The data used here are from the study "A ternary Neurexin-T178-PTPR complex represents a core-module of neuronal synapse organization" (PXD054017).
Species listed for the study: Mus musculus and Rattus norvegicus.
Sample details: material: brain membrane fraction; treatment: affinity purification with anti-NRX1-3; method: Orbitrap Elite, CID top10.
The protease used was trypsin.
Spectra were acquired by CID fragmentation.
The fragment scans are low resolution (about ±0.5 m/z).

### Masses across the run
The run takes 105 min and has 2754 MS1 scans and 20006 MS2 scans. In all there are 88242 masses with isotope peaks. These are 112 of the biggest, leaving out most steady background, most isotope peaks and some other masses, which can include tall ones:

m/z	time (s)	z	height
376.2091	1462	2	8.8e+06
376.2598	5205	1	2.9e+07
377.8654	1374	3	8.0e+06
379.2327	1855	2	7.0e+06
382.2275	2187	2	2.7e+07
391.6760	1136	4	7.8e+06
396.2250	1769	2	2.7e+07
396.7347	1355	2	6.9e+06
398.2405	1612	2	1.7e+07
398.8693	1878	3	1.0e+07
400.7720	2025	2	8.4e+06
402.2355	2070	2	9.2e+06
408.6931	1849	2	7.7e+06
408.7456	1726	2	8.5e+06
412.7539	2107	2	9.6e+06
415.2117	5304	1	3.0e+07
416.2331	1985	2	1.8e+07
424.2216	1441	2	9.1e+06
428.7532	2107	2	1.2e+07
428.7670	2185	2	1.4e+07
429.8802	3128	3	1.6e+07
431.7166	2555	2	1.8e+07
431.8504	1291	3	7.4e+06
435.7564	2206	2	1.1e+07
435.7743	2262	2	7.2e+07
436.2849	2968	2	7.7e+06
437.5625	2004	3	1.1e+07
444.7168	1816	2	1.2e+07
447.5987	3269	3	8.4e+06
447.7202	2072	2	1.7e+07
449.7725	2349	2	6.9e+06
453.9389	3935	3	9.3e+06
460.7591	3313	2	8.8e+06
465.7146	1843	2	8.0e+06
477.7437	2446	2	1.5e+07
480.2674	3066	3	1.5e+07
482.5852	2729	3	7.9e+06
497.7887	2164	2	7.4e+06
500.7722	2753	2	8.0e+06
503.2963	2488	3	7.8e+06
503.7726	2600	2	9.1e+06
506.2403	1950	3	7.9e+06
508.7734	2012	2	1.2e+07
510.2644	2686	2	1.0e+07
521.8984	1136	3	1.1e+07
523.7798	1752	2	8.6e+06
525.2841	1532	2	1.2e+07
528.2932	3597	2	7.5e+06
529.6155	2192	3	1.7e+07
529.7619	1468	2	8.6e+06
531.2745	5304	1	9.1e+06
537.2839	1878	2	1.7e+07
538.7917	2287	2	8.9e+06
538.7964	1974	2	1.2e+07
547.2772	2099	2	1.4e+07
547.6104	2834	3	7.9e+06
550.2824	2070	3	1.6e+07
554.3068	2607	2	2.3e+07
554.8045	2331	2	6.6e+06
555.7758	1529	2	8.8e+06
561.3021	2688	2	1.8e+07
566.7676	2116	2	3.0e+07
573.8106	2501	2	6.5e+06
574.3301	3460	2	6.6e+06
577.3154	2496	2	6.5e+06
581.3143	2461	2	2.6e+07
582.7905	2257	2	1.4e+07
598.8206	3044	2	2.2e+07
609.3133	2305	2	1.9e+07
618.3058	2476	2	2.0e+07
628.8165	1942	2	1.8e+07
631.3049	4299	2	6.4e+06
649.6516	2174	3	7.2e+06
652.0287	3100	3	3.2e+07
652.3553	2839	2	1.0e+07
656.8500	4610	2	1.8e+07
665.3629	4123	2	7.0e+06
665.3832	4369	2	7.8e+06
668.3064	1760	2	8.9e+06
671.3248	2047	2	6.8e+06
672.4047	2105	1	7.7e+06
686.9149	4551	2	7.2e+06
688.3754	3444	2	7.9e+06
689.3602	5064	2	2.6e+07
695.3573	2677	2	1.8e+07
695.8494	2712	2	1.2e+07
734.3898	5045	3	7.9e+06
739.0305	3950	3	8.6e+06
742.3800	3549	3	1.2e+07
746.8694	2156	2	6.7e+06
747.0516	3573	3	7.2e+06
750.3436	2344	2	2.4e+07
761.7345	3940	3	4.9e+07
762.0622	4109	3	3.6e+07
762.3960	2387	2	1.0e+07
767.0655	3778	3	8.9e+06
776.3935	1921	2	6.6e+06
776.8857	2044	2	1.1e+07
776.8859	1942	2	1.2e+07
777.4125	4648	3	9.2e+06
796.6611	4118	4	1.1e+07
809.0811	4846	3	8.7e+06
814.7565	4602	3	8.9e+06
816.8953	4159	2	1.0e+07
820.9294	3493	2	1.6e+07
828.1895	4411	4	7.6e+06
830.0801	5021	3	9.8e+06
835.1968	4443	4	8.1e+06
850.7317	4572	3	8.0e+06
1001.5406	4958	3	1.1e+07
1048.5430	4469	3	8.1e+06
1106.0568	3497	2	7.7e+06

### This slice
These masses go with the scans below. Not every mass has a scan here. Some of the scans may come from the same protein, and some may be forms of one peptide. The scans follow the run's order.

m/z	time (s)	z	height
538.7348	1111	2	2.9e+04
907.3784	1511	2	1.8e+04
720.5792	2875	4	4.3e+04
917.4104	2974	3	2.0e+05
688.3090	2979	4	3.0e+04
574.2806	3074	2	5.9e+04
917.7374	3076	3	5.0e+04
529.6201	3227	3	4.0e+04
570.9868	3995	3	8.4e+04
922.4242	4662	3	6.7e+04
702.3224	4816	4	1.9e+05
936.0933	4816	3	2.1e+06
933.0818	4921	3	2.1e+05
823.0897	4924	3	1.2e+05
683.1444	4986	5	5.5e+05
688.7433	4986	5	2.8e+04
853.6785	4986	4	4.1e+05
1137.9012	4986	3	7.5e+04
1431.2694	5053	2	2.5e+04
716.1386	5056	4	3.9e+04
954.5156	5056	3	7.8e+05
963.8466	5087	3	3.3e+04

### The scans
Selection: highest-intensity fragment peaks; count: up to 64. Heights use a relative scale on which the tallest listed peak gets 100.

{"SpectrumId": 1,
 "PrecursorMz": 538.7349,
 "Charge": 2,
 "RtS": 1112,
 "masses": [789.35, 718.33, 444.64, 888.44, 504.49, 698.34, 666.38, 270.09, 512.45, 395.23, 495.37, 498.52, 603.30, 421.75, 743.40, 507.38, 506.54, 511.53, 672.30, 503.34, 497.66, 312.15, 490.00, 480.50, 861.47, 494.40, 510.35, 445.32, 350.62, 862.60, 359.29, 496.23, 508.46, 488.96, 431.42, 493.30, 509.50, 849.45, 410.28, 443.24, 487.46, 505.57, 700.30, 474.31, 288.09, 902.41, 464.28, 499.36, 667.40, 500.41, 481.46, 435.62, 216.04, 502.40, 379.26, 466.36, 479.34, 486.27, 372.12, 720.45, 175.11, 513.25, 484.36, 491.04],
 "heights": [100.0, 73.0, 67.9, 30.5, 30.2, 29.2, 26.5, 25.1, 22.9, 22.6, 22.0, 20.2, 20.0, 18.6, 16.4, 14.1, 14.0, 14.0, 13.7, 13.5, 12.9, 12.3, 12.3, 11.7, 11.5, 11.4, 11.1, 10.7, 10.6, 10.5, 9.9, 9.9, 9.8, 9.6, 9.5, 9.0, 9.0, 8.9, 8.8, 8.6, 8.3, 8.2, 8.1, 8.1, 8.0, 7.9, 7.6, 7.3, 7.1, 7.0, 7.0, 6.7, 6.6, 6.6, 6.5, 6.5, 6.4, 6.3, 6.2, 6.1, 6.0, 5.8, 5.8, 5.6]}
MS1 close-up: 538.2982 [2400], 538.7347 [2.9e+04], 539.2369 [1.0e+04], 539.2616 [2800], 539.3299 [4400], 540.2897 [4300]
Likeliest peptide: STVAS[Formyl]C[Carbamidomethyl]MHR [90%]
From: Calcium/calmodulin-dependent protein kinase type II subunit alpha (Camk2a, P11798)
Assigned peaks: y1 = 175.11, y2 = 312.15, y3 = 443.24, y4 = 603.30, y5 = 718.33, y6 = 789.35, y6^2 = 395.23, y7 = 888.44, y7^2 = 444.64, y8^2 = 495.37, b3 = 288.09, b4 = 359.29, b5 = 474.31, b8 = 902.41, y5-H2O = 700.30, y8-H2O^2 = 486.27, b3-H2O = 270.09

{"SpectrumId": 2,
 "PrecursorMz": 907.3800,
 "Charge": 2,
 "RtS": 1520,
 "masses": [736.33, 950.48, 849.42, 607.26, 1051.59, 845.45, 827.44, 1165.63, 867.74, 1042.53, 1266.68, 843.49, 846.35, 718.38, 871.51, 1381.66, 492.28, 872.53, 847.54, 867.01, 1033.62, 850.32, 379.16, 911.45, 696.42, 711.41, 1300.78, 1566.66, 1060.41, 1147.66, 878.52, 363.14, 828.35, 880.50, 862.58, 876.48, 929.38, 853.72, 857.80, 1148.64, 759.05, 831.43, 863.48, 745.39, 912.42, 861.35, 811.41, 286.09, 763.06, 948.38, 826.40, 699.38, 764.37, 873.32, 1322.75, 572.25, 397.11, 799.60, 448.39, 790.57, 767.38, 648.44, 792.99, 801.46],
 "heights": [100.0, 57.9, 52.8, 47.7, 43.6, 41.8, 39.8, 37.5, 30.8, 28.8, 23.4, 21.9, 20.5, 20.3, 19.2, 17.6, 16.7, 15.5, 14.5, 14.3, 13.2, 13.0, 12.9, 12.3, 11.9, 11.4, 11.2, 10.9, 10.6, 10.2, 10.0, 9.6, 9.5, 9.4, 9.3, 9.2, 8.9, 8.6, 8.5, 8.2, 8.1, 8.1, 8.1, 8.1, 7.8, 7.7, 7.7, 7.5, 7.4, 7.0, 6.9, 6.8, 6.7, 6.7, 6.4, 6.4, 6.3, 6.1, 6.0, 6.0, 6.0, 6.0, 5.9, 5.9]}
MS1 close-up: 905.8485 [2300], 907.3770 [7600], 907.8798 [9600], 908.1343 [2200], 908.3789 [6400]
Likeliest peptide: ESSES[Formyl]TNTTIEDEDTK [85%]; alternatively anything else [15%]
From: Calcium/calmodulin-dependent protein kinase type II subunit alpha (Camk2a, P11798)
Assigned peaks: y3 = 363.14, y4 = 492.28, y5 = 607.26, y6 = 736.33, y7 = 849.42, y8 = 950.48, y9 = 1051.59, y10 = 1165.63, y11 = 1266.68, y12 = 1381.66, y14^2 = 799.60, b12 = 1322.75, b14 = 1566.66, y6-H2O = 718.38, y7-H2O = 831.43, y14-H2O^2 = 790.57, b3-H2O = 286.09, b7-H2O = 745.39, b9-NH3 = 948.38, b10-H2O = 1060.41, y7 isotope = 850.32

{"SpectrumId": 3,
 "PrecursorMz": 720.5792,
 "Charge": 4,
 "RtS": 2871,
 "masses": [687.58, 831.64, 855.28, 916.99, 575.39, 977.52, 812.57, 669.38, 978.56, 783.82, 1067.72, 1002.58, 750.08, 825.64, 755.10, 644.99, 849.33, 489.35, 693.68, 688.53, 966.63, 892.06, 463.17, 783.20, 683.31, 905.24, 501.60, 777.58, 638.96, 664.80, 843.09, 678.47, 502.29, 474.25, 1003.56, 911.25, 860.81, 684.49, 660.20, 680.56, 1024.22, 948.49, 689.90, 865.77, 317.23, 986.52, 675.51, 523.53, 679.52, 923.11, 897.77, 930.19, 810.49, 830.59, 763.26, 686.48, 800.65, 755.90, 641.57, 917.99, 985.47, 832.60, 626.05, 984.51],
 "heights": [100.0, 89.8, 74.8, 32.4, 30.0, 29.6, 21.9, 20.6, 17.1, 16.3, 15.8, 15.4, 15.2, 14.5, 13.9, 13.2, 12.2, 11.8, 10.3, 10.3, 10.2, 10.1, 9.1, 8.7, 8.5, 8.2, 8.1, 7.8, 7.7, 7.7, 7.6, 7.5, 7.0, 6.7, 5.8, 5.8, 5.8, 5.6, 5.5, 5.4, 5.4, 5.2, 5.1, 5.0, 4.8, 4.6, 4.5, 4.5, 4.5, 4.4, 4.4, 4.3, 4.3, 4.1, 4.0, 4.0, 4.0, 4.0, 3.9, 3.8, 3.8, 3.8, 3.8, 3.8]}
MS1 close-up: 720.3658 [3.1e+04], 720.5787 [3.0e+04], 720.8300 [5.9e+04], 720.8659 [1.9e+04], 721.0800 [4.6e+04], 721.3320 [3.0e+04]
Likeliest peptide: MGQAGSTISN[Deamidated]SHAQPFDFPDDSQNAKK [75%]; alternatively MGQAGSTISNSHAQ[Deamidated]PFDFPDDSQNAKK [20%]
From: Gap junction alpha-1 protein (Gja1, P23242)
Assigned peaks (first sequence): y6 = 675.51, y8 = 905.24, y9 = 1002.58, y10^2 = 575.39, y13^2 = 755.10, y16^2 = 923.11, y17^2 = 966.63, y17^3 = 644.99, y18^2 = 1024.22, y18^3 = 683.31, y19^2 = 1067.72, y20^3 = 750.08, y22^3 = 812.57, y23^3 = 831.64, y24^3 = 855.28, y26^3 = 916.99, b10 = 948.49, b14^2 = 686.48, y9-H2O = 984.51, y9-NH3 = 985.47, y9 isotope = 1003.56

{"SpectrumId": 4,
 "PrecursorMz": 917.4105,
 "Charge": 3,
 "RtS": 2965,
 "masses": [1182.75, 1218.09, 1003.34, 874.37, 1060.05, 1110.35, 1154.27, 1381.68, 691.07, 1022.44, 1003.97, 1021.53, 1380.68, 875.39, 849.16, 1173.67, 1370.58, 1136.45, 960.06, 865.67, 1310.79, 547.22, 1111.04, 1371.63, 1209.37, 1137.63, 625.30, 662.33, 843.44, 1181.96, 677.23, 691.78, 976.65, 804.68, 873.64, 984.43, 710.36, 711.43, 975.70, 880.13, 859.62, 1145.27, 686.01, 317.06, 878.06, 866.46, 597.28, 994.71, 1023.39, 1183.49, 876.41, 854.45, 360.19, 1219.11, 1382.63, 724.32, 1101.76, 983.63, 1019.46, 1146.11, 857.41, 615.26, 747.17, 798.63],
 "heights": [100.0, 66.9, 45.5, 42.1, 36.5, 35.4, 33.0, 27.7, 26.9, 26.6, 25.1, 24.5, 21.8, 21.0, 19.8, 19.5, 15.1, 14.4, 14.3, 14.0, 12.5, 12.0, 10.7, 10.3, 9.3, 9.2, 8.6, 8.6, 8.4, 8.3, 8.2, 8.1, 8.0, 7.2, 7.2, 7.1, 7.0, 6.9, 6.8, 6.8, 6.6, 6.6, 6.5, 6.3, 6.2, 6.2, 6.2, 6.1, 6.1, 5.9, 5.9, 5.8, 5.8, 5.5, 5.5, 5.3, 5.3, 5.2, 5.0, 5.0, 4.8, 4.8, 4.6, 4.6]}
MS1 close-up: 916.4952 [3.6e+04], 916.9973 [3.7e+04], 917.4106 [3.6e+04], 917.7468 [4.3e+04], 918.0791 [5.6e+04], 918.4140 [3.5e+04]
Likeliest peptide: MGQAGSTISNSHAQPFDFPDDSQNAK [90%]
From: Gap junction alpha-1 protein (Gja1, P23242)
Assigned peaks: y5 = 547.22, y6 = 662.33, y8 = 874.37, y9 = 1021.53, y10 = 1136.45, y12 = 1380.68, y12^2 = 691.07, y18^2 = 1003.34, y20^2 = 1110.35, y22^2 = 1181.96, b3 = 317.06, b14 = 1370.58, b14^2 = 686.01, b17^2 = 865.67, b7-H2O = 615.26, a4 = 360.19, b14-NH3^2 or b14-H2O^2 = 677.23, y8 isotope = 875.39, y10 isotope = 1137.63, b14 isotope = 1371.63

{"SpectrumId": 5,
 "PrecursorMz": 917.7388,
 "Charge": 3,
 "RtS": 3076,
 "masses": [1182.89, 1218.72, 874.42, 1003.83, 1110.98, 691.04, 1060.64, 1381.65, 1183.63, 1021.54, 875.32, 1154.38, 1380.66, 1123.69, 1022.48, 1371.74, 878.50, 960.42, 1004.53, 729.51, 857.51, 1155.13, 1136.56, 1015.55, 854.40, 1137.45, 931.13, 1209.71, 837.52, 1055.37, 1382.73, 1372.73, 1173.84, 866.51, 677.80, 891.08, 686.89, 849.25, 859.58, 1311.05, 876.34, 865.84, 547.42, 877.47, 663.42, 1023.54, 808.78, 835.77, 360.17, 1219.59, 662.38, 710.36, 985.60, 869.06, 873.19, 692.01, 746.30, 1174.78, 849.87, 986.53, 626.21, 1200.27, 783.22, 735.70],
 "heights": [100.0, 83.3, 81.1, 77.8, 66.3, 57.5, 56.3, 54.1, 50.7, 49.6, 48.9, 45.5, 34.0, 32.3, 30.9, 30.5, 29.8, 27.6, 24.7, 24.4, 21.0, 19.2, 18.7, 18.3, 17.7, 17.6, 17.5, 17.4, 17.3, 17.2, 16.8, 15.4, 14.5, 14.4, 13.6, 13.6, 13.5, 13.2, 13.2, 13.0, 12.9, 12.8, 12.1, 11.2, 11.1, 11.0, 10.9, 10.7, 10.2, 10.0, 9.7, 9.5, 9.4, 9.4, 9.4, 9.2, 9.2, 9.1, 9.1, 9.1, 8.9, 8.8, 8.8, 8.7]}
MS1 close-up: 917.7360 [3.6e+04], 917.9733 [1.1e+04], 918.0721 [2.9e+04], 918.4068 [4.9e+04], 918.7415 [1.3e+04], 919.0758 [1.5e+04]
Compared with scan 4, the neutral mass is about 0.98 Da heavier. Recurring here: that scan's y5, y6, y8, y9, y10, y12, y12^2 and y18^2.
Likeliest peptide: MGQAGSTISNSHAQ[Deamidated]PFDFPDDSQNAK [55%]; alternatively MGQAGSTISN[Deamidated]SHAQPFDFPDDSQNAK [25%]; alternatively MGQAGSTISNSHAQPFDFPDDSQN[Deamidated]AK [5%]; alternatively anything else [15%]
From: Gap junction alpha-1 protein (Gja1, P23242)
Assigned peaks (first sequence): y5 = 547.42, y6 = 662.38, y8 = 874.42, y9 = 1021.54, y10 = 1136.56, y12 = 1380.66, y12^2 = 691.04, y15^2 = 859.58, y18^2 = 1003.83, y20^2 = 1110.98, y21^2 = 1154.38, y22^2 = 1182.89, b14 = 1371.74, b17^2 = 865.84, y9-NH3 = 1004.53, b8 or y13-H2O^2 = 746.30, y8 isotope = 875.32, y9 isotope = 1022.48, b14 isotope = 1372.73

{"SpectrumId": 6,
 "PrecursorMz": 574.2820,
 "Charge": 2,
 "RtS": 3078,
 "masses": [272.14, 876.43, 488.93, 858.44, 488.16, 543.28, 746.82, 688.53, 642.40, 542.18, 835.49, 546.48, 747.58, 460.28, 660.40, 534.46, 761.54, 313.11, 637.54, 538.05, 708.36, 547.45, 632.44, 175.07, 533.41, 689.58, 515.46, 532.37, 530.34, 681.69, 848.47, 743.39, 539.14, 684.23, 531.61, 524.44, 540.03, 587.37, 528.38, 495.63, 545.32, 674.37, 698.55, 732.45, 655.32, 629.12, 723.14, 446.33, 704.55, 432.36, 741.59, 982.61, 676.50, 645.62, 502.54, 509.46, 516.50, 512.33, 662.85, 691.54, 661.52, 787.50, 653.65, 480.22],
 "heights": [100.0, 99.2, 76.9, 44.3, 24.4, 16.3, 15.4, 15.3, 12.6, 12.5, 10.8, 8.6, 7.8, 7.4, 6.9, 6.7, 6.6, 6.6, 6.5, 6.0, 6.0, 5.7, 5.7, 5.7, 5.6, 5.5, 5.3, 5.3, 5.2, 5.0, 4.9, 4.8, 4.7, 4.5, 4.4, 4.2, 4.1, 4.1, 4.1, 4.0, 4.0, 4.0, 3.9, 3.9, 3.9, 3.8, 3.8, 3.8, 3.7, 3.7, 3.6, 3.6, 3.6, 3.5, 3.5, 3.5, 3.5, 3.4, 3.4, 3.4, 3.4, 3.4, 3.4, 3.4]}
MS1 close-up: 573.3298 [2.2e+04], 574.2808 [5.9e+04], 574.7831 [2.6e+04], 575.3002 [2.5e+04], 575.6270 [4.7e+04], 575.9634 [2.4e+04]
Likeliest peptide: [Formyl]-HFFTVTDPR [90%]
From: Sideroflexin-3 (Sfxn3, Q91V61) (or a close relative)
Assigned peaks: y1 = 175.07, y2 = 272.14, y4 = 488.16, y5 = 587.37, y6 = 688.53, y7 = 835.49, y8 = 982.61, b2 = 313.11, b3 = 460.28, b5 = 660.40, b6 = 761.54, b7 = 876.43, b4-H2O = 543.28, b5-H2O = 642.40, b6-H2O = 743.39, b7-H2O = 858.44, a3 = 432.36, b5 isotope = 661.52, y6 isotope = 689.58

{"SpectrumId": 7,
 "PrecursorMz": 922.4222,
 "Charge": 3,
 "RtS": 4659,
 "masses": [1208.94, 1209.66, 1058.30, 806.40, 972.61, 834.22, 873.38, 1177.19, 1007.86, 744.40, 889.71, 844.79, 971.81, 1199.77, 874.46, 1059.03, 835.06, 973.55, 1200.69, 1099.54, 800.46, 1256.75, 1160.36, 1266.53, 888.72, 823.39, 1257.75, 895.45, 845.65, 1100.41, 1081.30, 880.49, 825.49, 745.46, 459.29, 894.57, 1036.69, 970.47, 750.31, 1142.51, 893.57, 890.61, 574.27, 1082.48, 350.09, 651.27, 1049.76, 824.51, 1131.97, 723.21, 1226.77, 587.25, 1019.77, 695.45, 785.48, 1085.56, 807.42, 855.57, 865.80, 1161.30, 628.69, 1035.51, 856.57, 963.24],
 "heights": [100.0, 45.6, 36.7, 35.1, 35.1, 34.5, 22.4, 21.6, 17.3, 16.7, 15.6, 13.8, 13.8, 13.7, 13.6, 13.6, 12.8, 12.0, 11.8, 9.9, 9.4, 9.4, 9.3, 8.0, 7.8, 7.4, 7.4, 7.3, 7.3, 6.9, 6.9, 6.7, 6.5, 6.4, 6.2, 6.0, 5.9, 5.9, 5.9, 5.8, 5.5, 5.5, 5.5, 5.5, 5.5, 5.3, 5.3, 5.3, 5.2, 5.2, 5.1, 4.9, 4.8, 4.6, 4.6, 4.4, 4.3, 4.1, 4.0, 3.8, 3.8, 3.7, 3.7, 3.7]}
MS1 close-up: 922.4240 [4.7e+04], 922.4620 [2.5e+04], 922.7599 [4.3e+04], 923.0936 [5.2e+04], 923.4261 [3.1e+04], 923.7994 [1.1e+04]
Likeliest peptide: MCDPGM[Oxidation]TAFEPEALGNLVEGLDFHR [65%]; alternatively MCDP[Oxidation]GMTAFEPEALGNLVEGLDFHR [30%]
From: Calcium/calmodulin-dependent protein kinase type II subunit alpha (Camk2a, P11798)
Assigned peaks (first sequence): y3 = 459.29, y4 = 574.27, y6 = 744.40, y7 = 873.38, y8 = 972.61, y9 = 1085.56, y10 = 1199.77, y11 = 1256.75, y14^2 = 785.48, y15^2 = 834.22, y18^2 = 1007.86, y19^2 = 1058.30, y21^2 = 1160.36, y22^2 = 1208.94, y22^3 = 806.40, y23^3 = 844.79, b3 = 350.09, b6 = 651.27, b8 = 823.39, b9 = 970.47, b10 = 1099.54, y7-H2O = 855.57, y16-H2O^2 = 889.71, y6 isotope = 745.46, y7 isotope = 874.46, y8 isotope = 973.55, b10 isotope = 1100.41, y10 isotope = 1200.69, y11 isotope = 1257.75

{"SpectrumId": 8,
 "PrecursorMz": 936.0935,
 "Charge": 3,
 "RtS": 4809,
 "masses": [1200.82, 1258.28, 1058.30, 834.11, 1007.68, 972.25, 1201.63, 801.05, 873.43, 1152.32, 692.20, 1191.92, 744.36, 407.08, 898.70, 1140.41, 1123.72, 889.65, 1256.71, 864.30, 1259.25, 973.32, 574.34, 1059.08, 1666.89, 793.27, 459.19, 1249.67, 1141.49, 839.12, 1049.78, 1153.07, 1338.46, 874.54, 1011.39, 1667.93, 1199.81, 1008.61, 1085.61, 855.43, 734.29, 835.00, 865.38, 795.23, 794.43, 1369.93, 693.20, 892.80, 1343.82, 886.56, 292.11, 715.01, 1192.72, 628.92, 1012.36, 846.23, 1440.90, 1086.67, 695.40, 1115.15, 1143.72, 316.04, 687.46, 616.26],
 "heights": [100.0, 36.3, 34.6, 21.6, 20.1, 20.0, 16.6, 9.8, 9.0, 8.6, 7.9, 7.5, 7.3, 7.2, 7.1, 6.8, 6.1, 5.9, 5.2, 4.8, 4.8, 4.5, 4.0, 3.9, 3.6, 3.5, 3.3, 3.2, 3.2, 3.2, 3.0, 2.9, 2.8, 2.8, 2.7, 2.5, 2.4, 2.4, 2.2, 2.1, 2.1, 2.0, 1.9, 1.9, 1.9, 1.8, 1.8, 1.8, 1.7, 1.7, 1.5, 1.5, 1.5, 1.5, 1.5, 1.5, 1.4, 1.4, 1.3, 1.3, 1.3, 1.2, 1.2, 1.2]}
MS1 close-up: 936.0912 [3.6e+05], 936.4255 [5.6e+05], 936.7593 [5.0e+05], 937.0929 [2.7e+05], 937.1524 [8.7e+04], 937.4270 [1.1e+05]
Likeliest peptide: MC[Carbamidomethyl]DPGMTAFEPEALGNLVEGLDFHR [99%]
From: Calcium/calmodulin-dependent protein kinase type II subunit alpha (Camk2a, P11798)
Assigned peaks: y3 = 459.19, y4 = 574.34, y6 = 744.36, y7 = 873.43, y9 = 1085.61, y11 = 1256.71, y15 = 1666.89, y15^2 = 834.11, y16^2 = 898.70, y17^2 = 972.25, y18^2 = 1007.68, y19^2 = 1058.30, y20^2 = 1123.72, y21^2 = 1152.32, y22^2 = 1200.82, y22^3 = 801.05, y23^2 = 1258.28, y23^3 = 839.12, b2 = 292.11, b3 = 407.08, b6 = 692.20, b7 = 793.27, b8 = 864.30, b9 = 1011.39, b10 = 1140.41, y7-H2O = 855.43, b6 isotope = 693.20, b7 isotope = 794.43, b8 isotope = 865.38, y7 isotope = 874.54, b9 isotope = 1012.36, y9 isotope = 1086.67, b10 isotope = 1141.49, y15 isotope = 1667.93

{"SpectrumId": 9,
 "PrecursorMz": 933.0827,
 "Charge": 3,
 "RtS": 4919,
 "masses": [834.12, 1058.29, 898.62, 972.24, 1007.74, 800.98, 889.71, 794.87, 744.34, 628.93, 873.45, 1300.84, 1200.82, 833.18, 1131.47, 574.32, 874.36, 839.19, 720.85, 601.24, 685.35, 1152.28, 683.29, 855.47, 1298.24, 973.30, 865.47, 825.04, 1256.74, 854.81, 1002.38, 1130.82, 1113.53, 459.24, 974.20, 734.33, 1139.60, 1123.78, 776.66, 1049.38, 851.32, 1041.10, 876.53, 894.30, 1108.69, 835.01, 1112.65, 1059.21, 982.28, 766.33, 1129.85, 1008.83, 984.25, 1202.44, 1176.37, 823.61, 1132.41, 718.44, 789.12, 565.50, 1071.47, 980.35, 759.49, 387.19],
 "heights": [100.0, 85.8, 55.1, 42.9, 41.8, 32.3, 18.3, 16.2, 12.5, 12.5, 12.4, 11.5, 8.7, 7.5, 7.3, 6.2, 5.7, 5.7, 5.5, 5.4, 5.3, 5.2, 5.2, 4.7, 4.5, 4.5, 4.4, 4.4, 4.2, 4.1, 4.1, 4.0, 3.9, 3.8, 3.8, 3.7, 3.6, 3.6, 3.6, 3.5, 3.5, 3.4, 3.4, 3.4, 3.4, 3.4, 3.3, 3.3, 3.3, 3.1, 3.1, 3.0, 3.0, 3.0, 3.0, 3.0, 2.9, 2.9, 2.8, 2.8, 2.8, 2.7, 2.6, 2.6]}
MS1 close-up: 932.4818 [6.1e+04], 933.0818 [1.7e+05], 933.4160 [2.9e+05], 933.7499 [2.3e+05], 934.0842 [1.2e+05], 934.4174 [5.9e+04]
Compared with scan 8, this peptide measures about 9.03 Da lighter. Recurring here: scan 8's y16^2, y17^2, y18^2, y19^2, y20^2, y21^2, y22^2 and y22^3. Shifted by that mass: that scan's b6 to 683.29, b9 to 1002.38, b10 to 1131.47.
Likeliest peptide: MC[Trioxidation]DPGMTAFEPEALGNLVEGLDFHR [85%]; alternatively anything else [15%]
From: Calcium/calmodulin-dependent protein kinase type II subunit alpha (Camk2a, P11798)
Assigned peaks: y3 = 459.24, y4 = 574.32, y6 = 744.34, y7 = 873.45, y11 = 1256.74, y11^2 = 628.93, y15^2 = 834.12, y16^2 = 898.62, y17^2 = 972.24, y18^2 = 1007.74, y19^2 = 1058.29, y20^2 = 1123.78, y21^2 = 1152.28, y22^2 = 1200.82, y22^3 = 800.98, b6 = 683.29, b9 = 1002.38, b10 = 1131.47, y22-H2O^3 = 794.87, b7-H2O = 766.33, y24^3 or y16-H2O^2 = 889.71, y7 isotope = 874.36, b10 isotope = 1132.41

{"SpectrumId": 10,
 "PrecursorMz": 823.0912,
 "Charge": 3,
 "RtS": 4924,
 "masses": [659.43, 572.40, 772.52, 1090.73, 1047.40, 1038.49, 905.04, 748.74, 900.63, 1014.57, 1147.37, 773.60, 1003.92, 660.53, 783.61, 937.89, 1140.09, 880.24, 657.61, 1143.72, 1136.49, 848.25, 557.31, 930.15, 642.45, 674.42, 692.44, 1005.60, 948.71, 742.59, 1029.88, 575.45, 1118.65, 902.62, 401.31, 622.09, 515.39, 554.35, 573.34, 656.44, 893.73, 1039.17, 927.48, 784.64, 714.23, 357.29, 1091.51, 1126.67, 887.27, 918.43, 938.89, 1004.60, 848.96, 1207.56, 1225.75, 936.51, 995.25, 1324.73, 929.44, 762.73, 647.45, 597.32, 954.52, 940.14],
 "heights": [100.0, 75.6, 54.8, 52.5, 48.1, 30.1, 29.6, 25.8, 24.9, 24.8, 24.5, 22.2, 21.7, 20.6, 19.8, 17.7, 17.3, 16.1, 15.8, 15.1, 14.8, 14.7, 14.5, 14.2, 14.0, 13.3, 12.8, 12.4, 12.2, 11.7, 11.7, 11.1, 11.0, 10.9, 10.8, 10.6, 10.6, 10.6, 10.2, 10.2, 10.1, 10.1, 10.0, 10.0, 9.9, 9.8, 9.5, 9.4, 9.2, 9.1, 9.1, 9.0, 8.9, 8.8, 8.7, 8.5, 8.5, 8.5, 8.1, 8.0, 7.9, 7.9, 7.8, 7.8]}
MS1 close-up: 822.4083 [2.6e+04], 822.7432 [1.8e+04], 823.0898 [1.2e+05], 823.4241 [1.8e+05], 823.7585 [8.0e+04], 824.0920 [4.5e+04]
Likeliest peptide: STSVSMVDFSIAVENQLSGNLLR [99%]
From: FERM, ARHGEF and pleckstrin domain-containing protein 1 (Farp1, F8VPU2)
Assigned peaks: y3 = 401.31, y4 = 515.39, y5 = 572.40, y6 = 659.43, y7 = 772.52, y8 = 900.63, y9 = 1014.57, y10 = 1143.72, y11^2 = 622.09, y12^2 = 657.61, y13^2 = 714.23, y18^2 = 1003.92, y19^2 = 1047.40, y21^2 = 1140.09, b7 = 692.44, b9 = 954.52, b13 = 1324.73, b17^2 = 905.04, b18^2 = 948.71, b21^2 = 1090.73, b22^2 = 1147.37, y5-H2O = 554.35, y6-NH3 = 642.45, y10-NH3 = 1126.67, b12-H2O = 1207.56, y11-NH3 or b12 = 1225.75, y5 isotope = 573.34, y6 isotope = 660.53, y7 isotope = 773.60

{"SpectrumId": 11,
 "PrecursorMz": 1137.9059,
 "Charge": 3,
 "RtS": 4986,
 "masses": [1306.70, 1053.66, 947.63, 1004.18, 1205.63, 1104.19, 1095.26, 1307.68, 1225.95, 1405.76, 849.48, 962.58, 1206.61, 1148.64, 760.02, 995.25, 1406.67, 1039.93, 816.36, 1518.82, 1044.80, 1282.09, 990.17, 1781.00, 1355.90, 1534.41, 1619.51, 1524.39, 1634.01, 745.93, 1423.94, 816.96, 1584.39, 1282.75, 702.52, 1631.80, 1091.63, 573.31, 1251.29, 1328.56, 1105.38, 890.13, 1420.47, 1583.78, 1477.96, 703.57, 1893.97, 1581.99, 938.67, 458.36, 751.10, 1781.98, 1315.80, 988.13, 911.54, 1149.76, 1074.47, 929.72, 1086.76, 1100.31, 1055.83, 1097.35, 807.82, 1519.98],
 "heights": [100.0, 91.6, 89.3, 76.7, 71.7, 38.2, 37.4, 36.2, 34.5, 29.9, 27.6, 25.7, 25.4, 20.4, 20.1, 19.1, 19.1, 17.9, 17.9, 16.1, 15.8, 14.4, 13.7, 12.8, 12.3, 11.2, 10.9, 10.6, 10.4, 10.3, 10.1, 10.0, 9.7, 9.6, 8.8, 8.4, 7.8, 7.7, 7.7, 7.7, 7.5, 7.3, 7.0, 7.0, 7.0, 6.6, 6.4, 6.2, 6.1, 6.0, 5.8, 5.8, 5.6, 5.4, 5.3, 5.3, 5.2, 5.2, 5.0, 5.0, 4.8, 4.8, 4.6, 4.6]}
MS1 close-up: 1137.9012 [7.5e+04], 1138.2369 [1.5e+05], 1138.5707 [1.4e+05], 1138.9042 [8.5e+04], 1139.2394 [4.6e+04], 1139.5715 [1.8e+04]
Likeliest peptide: LHDSISEEGHHYLIFDLVTGGELFEDIVAR [99%]
From: Calcium/calmodulin-dependent protein kinase type II subunit alpha (Camk2a, P11798)
Assigned peaks: y4 = 458.36, y5 = 573.31, y6 = 702.52, y7 = 849.48, y8 = 962.58, y9 = 1091.63, y10 = 1148.64, y11 = 1205.63, y12 = 1306.70, y13 = 1405.76, y14 = 1518.82, y15 = 1634.01, y16 = 1781.00, y22^2 = 1251.29, y23^2 = 1315.80, y25^2 = 1423.94, y29^3 = 1100.31, b8 = 911.54, b14 = 1631.80, b14^2 = 816.36, b15^2 = 890.13, b18^2 = 1053.66, b19^2 = 1104.19, b22^2 = 1225.95, b23^2 = 1282.09, b24^2 = 1355.90, b25^2 = 1420.47, b26^2 = 1477.96, b27^2 = 1534.41, b28^2 = 1583.78, b29^2 = 1619.51, b18-H2O^2 = 1044.80, b19-H2O^2 = 1095.26, b13^2 or y14^2 = 760.02, b16^2 or y17^2 = 947.63, b17-H2O^2 or y18-H2O^2 = 995.25, b17^2 or y18^2 = 1004.18, y10 isotope = 1149.76, y11 isotope = 1206.61, y12 isotope = 1307.68, y13 isotope = 1406.67, y14 isotope = 1519.98, y16 isotope = 1781.98

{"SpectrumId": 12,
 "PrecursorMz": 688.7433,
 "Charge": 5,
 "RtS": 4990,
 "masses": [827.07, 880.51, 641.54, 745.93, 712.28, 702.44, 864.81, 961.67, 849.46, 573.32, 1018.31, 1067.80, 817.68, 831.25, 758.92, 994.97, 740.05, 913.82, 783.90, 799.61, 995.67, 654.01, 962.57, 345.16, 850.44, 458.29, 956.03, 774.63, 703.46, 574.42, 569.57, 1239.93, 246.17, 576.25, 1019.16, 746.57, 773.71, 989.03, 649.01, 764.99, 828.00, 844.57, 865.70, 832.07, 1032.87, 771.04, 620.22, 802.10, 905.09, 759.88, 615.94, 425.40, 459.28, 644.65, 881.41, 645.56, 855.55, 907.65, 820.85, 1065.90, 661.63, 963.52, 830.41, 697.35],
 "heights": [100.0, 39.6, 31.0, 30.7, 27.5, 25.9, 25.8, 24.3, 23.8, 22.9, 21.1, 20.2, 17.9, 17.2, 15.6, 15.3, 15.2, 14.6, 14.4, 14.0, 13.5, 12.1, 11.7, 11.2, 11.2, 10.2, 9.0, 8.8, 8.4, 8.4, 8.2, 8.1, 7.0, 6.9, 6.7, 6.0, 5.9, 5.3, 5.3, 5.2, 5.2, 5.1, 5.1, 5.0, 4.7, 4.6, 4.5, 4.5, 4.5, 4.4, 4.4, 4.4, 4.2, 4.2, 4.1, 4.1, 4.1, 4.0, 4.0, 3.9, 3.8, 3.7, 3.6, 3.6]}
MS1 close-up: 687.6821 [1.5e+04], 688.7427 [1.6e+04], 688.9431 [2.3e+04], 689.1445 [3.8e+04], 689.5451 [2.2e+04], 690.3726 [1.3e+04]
Likeliest peptide: [Formyl]-LHDSISEEGHHYLIFDLVTGGELFEDIVAR [50%]; alternatively LHDS[Formyl]ISEEGHHYLIFDLVTGGELFEDIVAR [25%]; alternatively LHDSIS[Formyl]EEGHHYLIFDLVTGGELFEDIVAR [10%]; alternatively anything else [15%]
From: Calcium/calmodulin-dependent protein kinase type II subunit alpha (Camk2a, P11798), if the peptide is right
Assigned peaks (first sequence): y2 = 246.17, y3 = 345.16, y4 = 458.29, y5 = 573.32, y6 = 702.44, y7 = 849.46, y7^2 = 425.40, y8 = 962.57, y12^2 = 654.01, y15^2 = 817.68, b14^2 = 830.41, b16^2 = 961.67, b16^3 = 641.54, b17^2 = 1018.31, b18^2 = 1067.80, b18^3 = 712.28, b19^3 = 745.93, b21^3 = 783.90, b22^2 = 1239.93, b22^3 = 827.07, b23^3 = 864.81, b5-H2O = 576.25, b26^3 or y18-H2O^2 = 994.97, y4 isotope = 459.28, y5 isotope = 574.42, y6 isotope = 703.46, y7 isotope = 850.44, y8 isotope = 963.52

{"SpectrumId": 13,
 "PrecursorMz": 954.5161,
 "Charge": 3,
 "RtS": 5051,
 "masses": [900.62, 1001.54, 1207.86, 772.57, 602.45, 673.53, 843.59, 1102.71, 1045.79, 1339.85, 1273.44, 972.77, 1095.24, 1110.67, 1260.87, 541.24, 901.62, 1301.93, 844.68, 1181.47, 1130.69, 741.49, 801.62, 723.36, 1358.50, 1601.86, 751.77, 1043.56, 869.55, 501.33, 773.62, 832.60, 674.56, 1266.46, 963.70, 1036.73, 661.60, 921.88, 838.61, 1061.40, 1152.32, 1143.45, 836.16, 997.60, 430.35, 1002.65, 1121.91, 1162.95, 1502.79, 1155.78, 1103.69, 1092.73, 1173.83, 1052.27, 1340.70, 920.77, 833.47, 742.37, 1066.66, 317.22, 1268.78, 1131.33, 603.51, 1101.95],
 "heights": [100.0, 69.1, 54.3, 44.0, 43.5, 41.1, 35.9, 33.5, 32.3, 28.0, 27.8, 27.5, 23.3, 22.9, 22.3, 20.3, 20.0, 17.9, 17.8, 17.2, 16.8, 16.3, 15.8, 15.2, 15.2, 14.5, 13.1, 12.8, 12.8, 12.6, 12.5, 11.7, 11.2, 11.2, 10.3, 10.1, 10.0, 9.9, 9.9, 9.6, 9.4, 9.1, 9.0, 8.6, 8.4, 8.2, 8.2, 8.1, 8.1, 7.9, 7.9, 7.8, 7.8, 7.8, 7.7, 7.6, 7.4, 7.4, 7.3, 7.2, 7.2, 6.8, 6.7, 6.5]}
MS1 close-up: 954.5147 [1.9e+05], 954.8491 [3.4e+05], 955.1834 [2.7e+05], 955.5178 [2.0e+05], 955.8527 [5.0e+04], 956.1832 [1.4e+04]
Likeliest peptide: SGDAPITVQQLGTAYVSATTGAVATALGLK [99%]
From: Sideroflexin-3 (Sfxn3, Q91V61)
Assigned peaks: y3 = 317.22, y4 = 430.35, y5 = 501.33, y6 = 602.45, y7 = 673.53, y8 = 772.57, y9 = 843.59, y10 = 900.62, y11 = 1001.54, y12 = 1102.71, y13 = 1173.83, y14 = 1260.87, y22^2 = 1061.40, y26^2 = 1266.46, b6 = 541.24, b8 = 741.49, b9 = 869.55, b10 = 997.60, b13 = 1268.78, b14 = 1339.85, b15 = 1502.79, b16 = 1601.86, b16^2 = 801.62, b22^2 = 1045.79, b23^2 = 1095.24, b24^2 = 1130.69, b25^2 = 1181.47, b27^2 = 1273.44, b29^2 = 1358.50, y13-H2O = 1155.78, y22-H2O^2 = 1052.27, y24-H2O^2 = 1152.32, b8-H2O = 723.36, b11-H2O = 1092.73, b17-H2O^2 = 836.16, b20-H2O^2 = 972.77, b22-H2O^2 = 1036.73, b24-H2O^2 = 1121.91, b26-H2O^2 = 1207.86, b11 or y23^2 = 1110.67, y27^2 or b28^2 = 1301.93, y6 isotope = 603.51, y7 isotope = 674.56, b8 isotope = 742.37, y8 isotope = 773.62, y9 isotope = 844.68, y10 isotope = 901.62, y11 isotope = 1002.65, y12 isotope = 1103.69, b14 isotope = 1340.70

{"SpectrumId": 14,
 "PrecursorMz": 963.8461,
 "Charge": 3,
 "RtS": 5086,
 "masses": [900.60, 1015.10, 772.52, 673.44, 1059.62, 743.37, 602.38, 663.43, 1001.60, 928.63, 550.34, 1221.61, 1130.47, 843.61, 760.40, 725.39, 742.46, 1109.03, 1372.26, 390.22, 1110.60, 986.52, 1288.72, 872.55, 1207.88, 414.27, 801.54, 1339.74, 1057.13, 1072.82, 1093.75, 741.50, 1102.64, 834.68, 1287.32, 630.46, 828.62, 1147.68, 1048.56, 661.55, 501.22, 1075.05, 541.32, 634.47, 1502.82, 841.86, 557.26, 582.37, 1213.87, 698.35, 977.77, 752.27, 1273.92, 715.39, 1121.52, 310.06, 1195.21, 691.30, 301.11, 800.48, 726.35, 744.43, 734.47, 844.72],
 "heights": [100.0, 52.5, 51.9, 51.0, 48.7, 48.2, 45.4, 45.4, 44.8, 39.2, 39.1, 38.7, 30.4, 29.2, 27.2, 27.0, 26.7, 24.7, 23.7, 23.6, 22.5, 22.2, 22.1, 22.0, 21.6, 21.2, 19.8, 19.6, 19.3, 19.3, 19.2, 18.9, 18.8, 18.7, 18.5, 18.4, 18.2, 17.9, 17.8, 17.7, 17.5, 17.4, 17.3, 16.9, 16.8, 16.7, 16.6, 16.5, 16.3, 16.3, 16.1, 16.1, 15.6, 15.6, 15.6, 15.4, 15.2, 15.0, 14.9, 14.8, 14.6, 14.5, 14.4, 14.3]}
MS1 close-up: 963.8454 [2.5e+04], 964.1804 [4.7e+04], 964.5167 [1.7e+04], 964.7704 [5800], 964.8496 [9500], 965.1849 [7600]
Likeliest peptide: SGDAPITVQQLGTAYVS[Formyl]ATTGAVATALGLK [20%]; alternatively SGDAPITVQQLGTAYVSAT[Formyl]TGAVATALGLK [15%]; alternatively anything else [65%]
From: Sideroflexin-3 (Sfxn3, Q91V61), if the peptide is right
Assigned peaks (first sequence): y6 = 602.38, y7 = 673.44, y8 = 772.52, y9 = 843.61, y10 = 900.60, y11 = 1001.60, y12 = 1102.64, y14 = 1288.72, y22^2 = 1075.05, b6 = 541.32, b8 = 741.50, b11 = 1110.60, b14 = 1339.74, b15 = 1502.82, b16^2 = 801.54, b22^2 = 1059.62, b23^2 = 1109.03, b25^2 = 1195.21, b27^2 = 1287.32, b29^2 = 1372.26, b20-H2O^2 = 986.52, b21-H2O^2 = 1015.10, b26-H2O^2 = 1221.61, y5 or y11^2 = 501.22, y9 isotope = 844.72

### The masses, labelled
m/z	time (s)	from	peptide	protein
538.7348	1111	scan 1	STVAS[Formyl]C[Carbamidomethyl]MHR	Camk2a
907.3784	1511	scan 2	ESSES[Formyl]TNTTIEDEDTK	Camk2a
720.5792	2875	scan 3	MGQAGSTISN[Deamidated]SHAQPFDFPDDSQNAKK (site uncertain)	Gja1
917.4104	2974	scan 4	MGQAGSTISNSHAQPFDFPDDSQNAK	Gja1
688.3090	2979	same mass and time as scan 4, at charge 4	MGQAGSTISNSHAQPFDFPDDSQNAK	Gja1
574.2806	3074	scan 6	[Formyl]-HFFTVTDPR	Sfxn3 (or a close relative)
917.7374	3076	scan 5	MGQAGSTISNSHAQ[Deamidated]PFDFPDDSQNAK (site uncertain)	Gja1
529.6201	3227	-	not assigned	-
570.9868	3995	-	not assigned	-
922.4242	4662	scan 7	MCDPGM[Oxidation]TAFEPEALGNLVEGLDFHR (site uncertain)	Camk2a
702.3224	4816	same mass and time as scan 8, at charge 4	MC[Carbamidomethyl]DPGMTAFEPEALGNLVEGLDFHR	Camk2a
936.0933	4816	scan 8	MC[Carbamidomethyl]DPGMTAFEPEALGNLVEGLDFHR	Camk2a
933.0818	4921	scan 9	MC[Trioxidation]DPGMTAFEPEALGNLVEGLDFHR	Camk2a
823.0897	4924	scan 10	STSVSMVDFSIAVENQLSGNLLR	Farp1
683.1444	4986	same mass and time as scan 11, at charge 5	LHDSISEEGHHYLIFDLVTGGELFEDIVAR	Camk2a
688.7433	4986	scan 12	[Formyl]-LHDSISEEGHHYLIFDLVTGGELFEDIVAR (only a guess)	Camk2a, if the peptide is right
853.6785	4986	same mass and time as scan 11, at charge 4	LHDSISEEGHHYLIFDLVTGGELFEDIVAR	Camk2a
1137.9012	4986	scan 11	LHDSISEEGHHYLIFDLVTGGELFEDIVAR	Camk2a
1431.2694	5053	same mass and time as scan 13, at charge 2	SGDAPITVQQLGTAYVSATTGAVATALGLK	Sfxn3
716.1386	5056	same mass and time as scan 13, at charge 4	SGDAPITVQQLGTAYVSATTGAVATALGLK	Sfxn3
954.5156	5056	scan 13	SGDAPITVQQLGTAYVSATTGAVATALGLK	Sfxn3
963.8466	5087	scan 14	SGDAPITVQQLGTAYVS[Formyl]ATTGAVATALGLK (only a guess)	Sfxn3, if the peptide is right

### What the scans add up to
- Scans 1, 2, 7, 8, 9 and 11: 4 peptides of Calcium/calmodulin-dependent protein kinase type II subunit alpha (Camk2a, P11798). These scans cover residues 75-104, 275-283, 329-344 and 372-396 of its 478 residues. Scan 12 may belong here too.
- Scans 3, 4 and 5: 2 peptides of Gap junction alpha-1 protein (Gja1, P23242). These scans cover residues 320-346 of its 382 residues.
- Scans 6 and 13: 2 peptides of Sideroflexin-3 (Sfxn3, Q91V61). These scans cover residues 26-34 and 136-165 of its 321 residues. 1 of the peptides could also come from a close relative. Scan 14 may belong here too.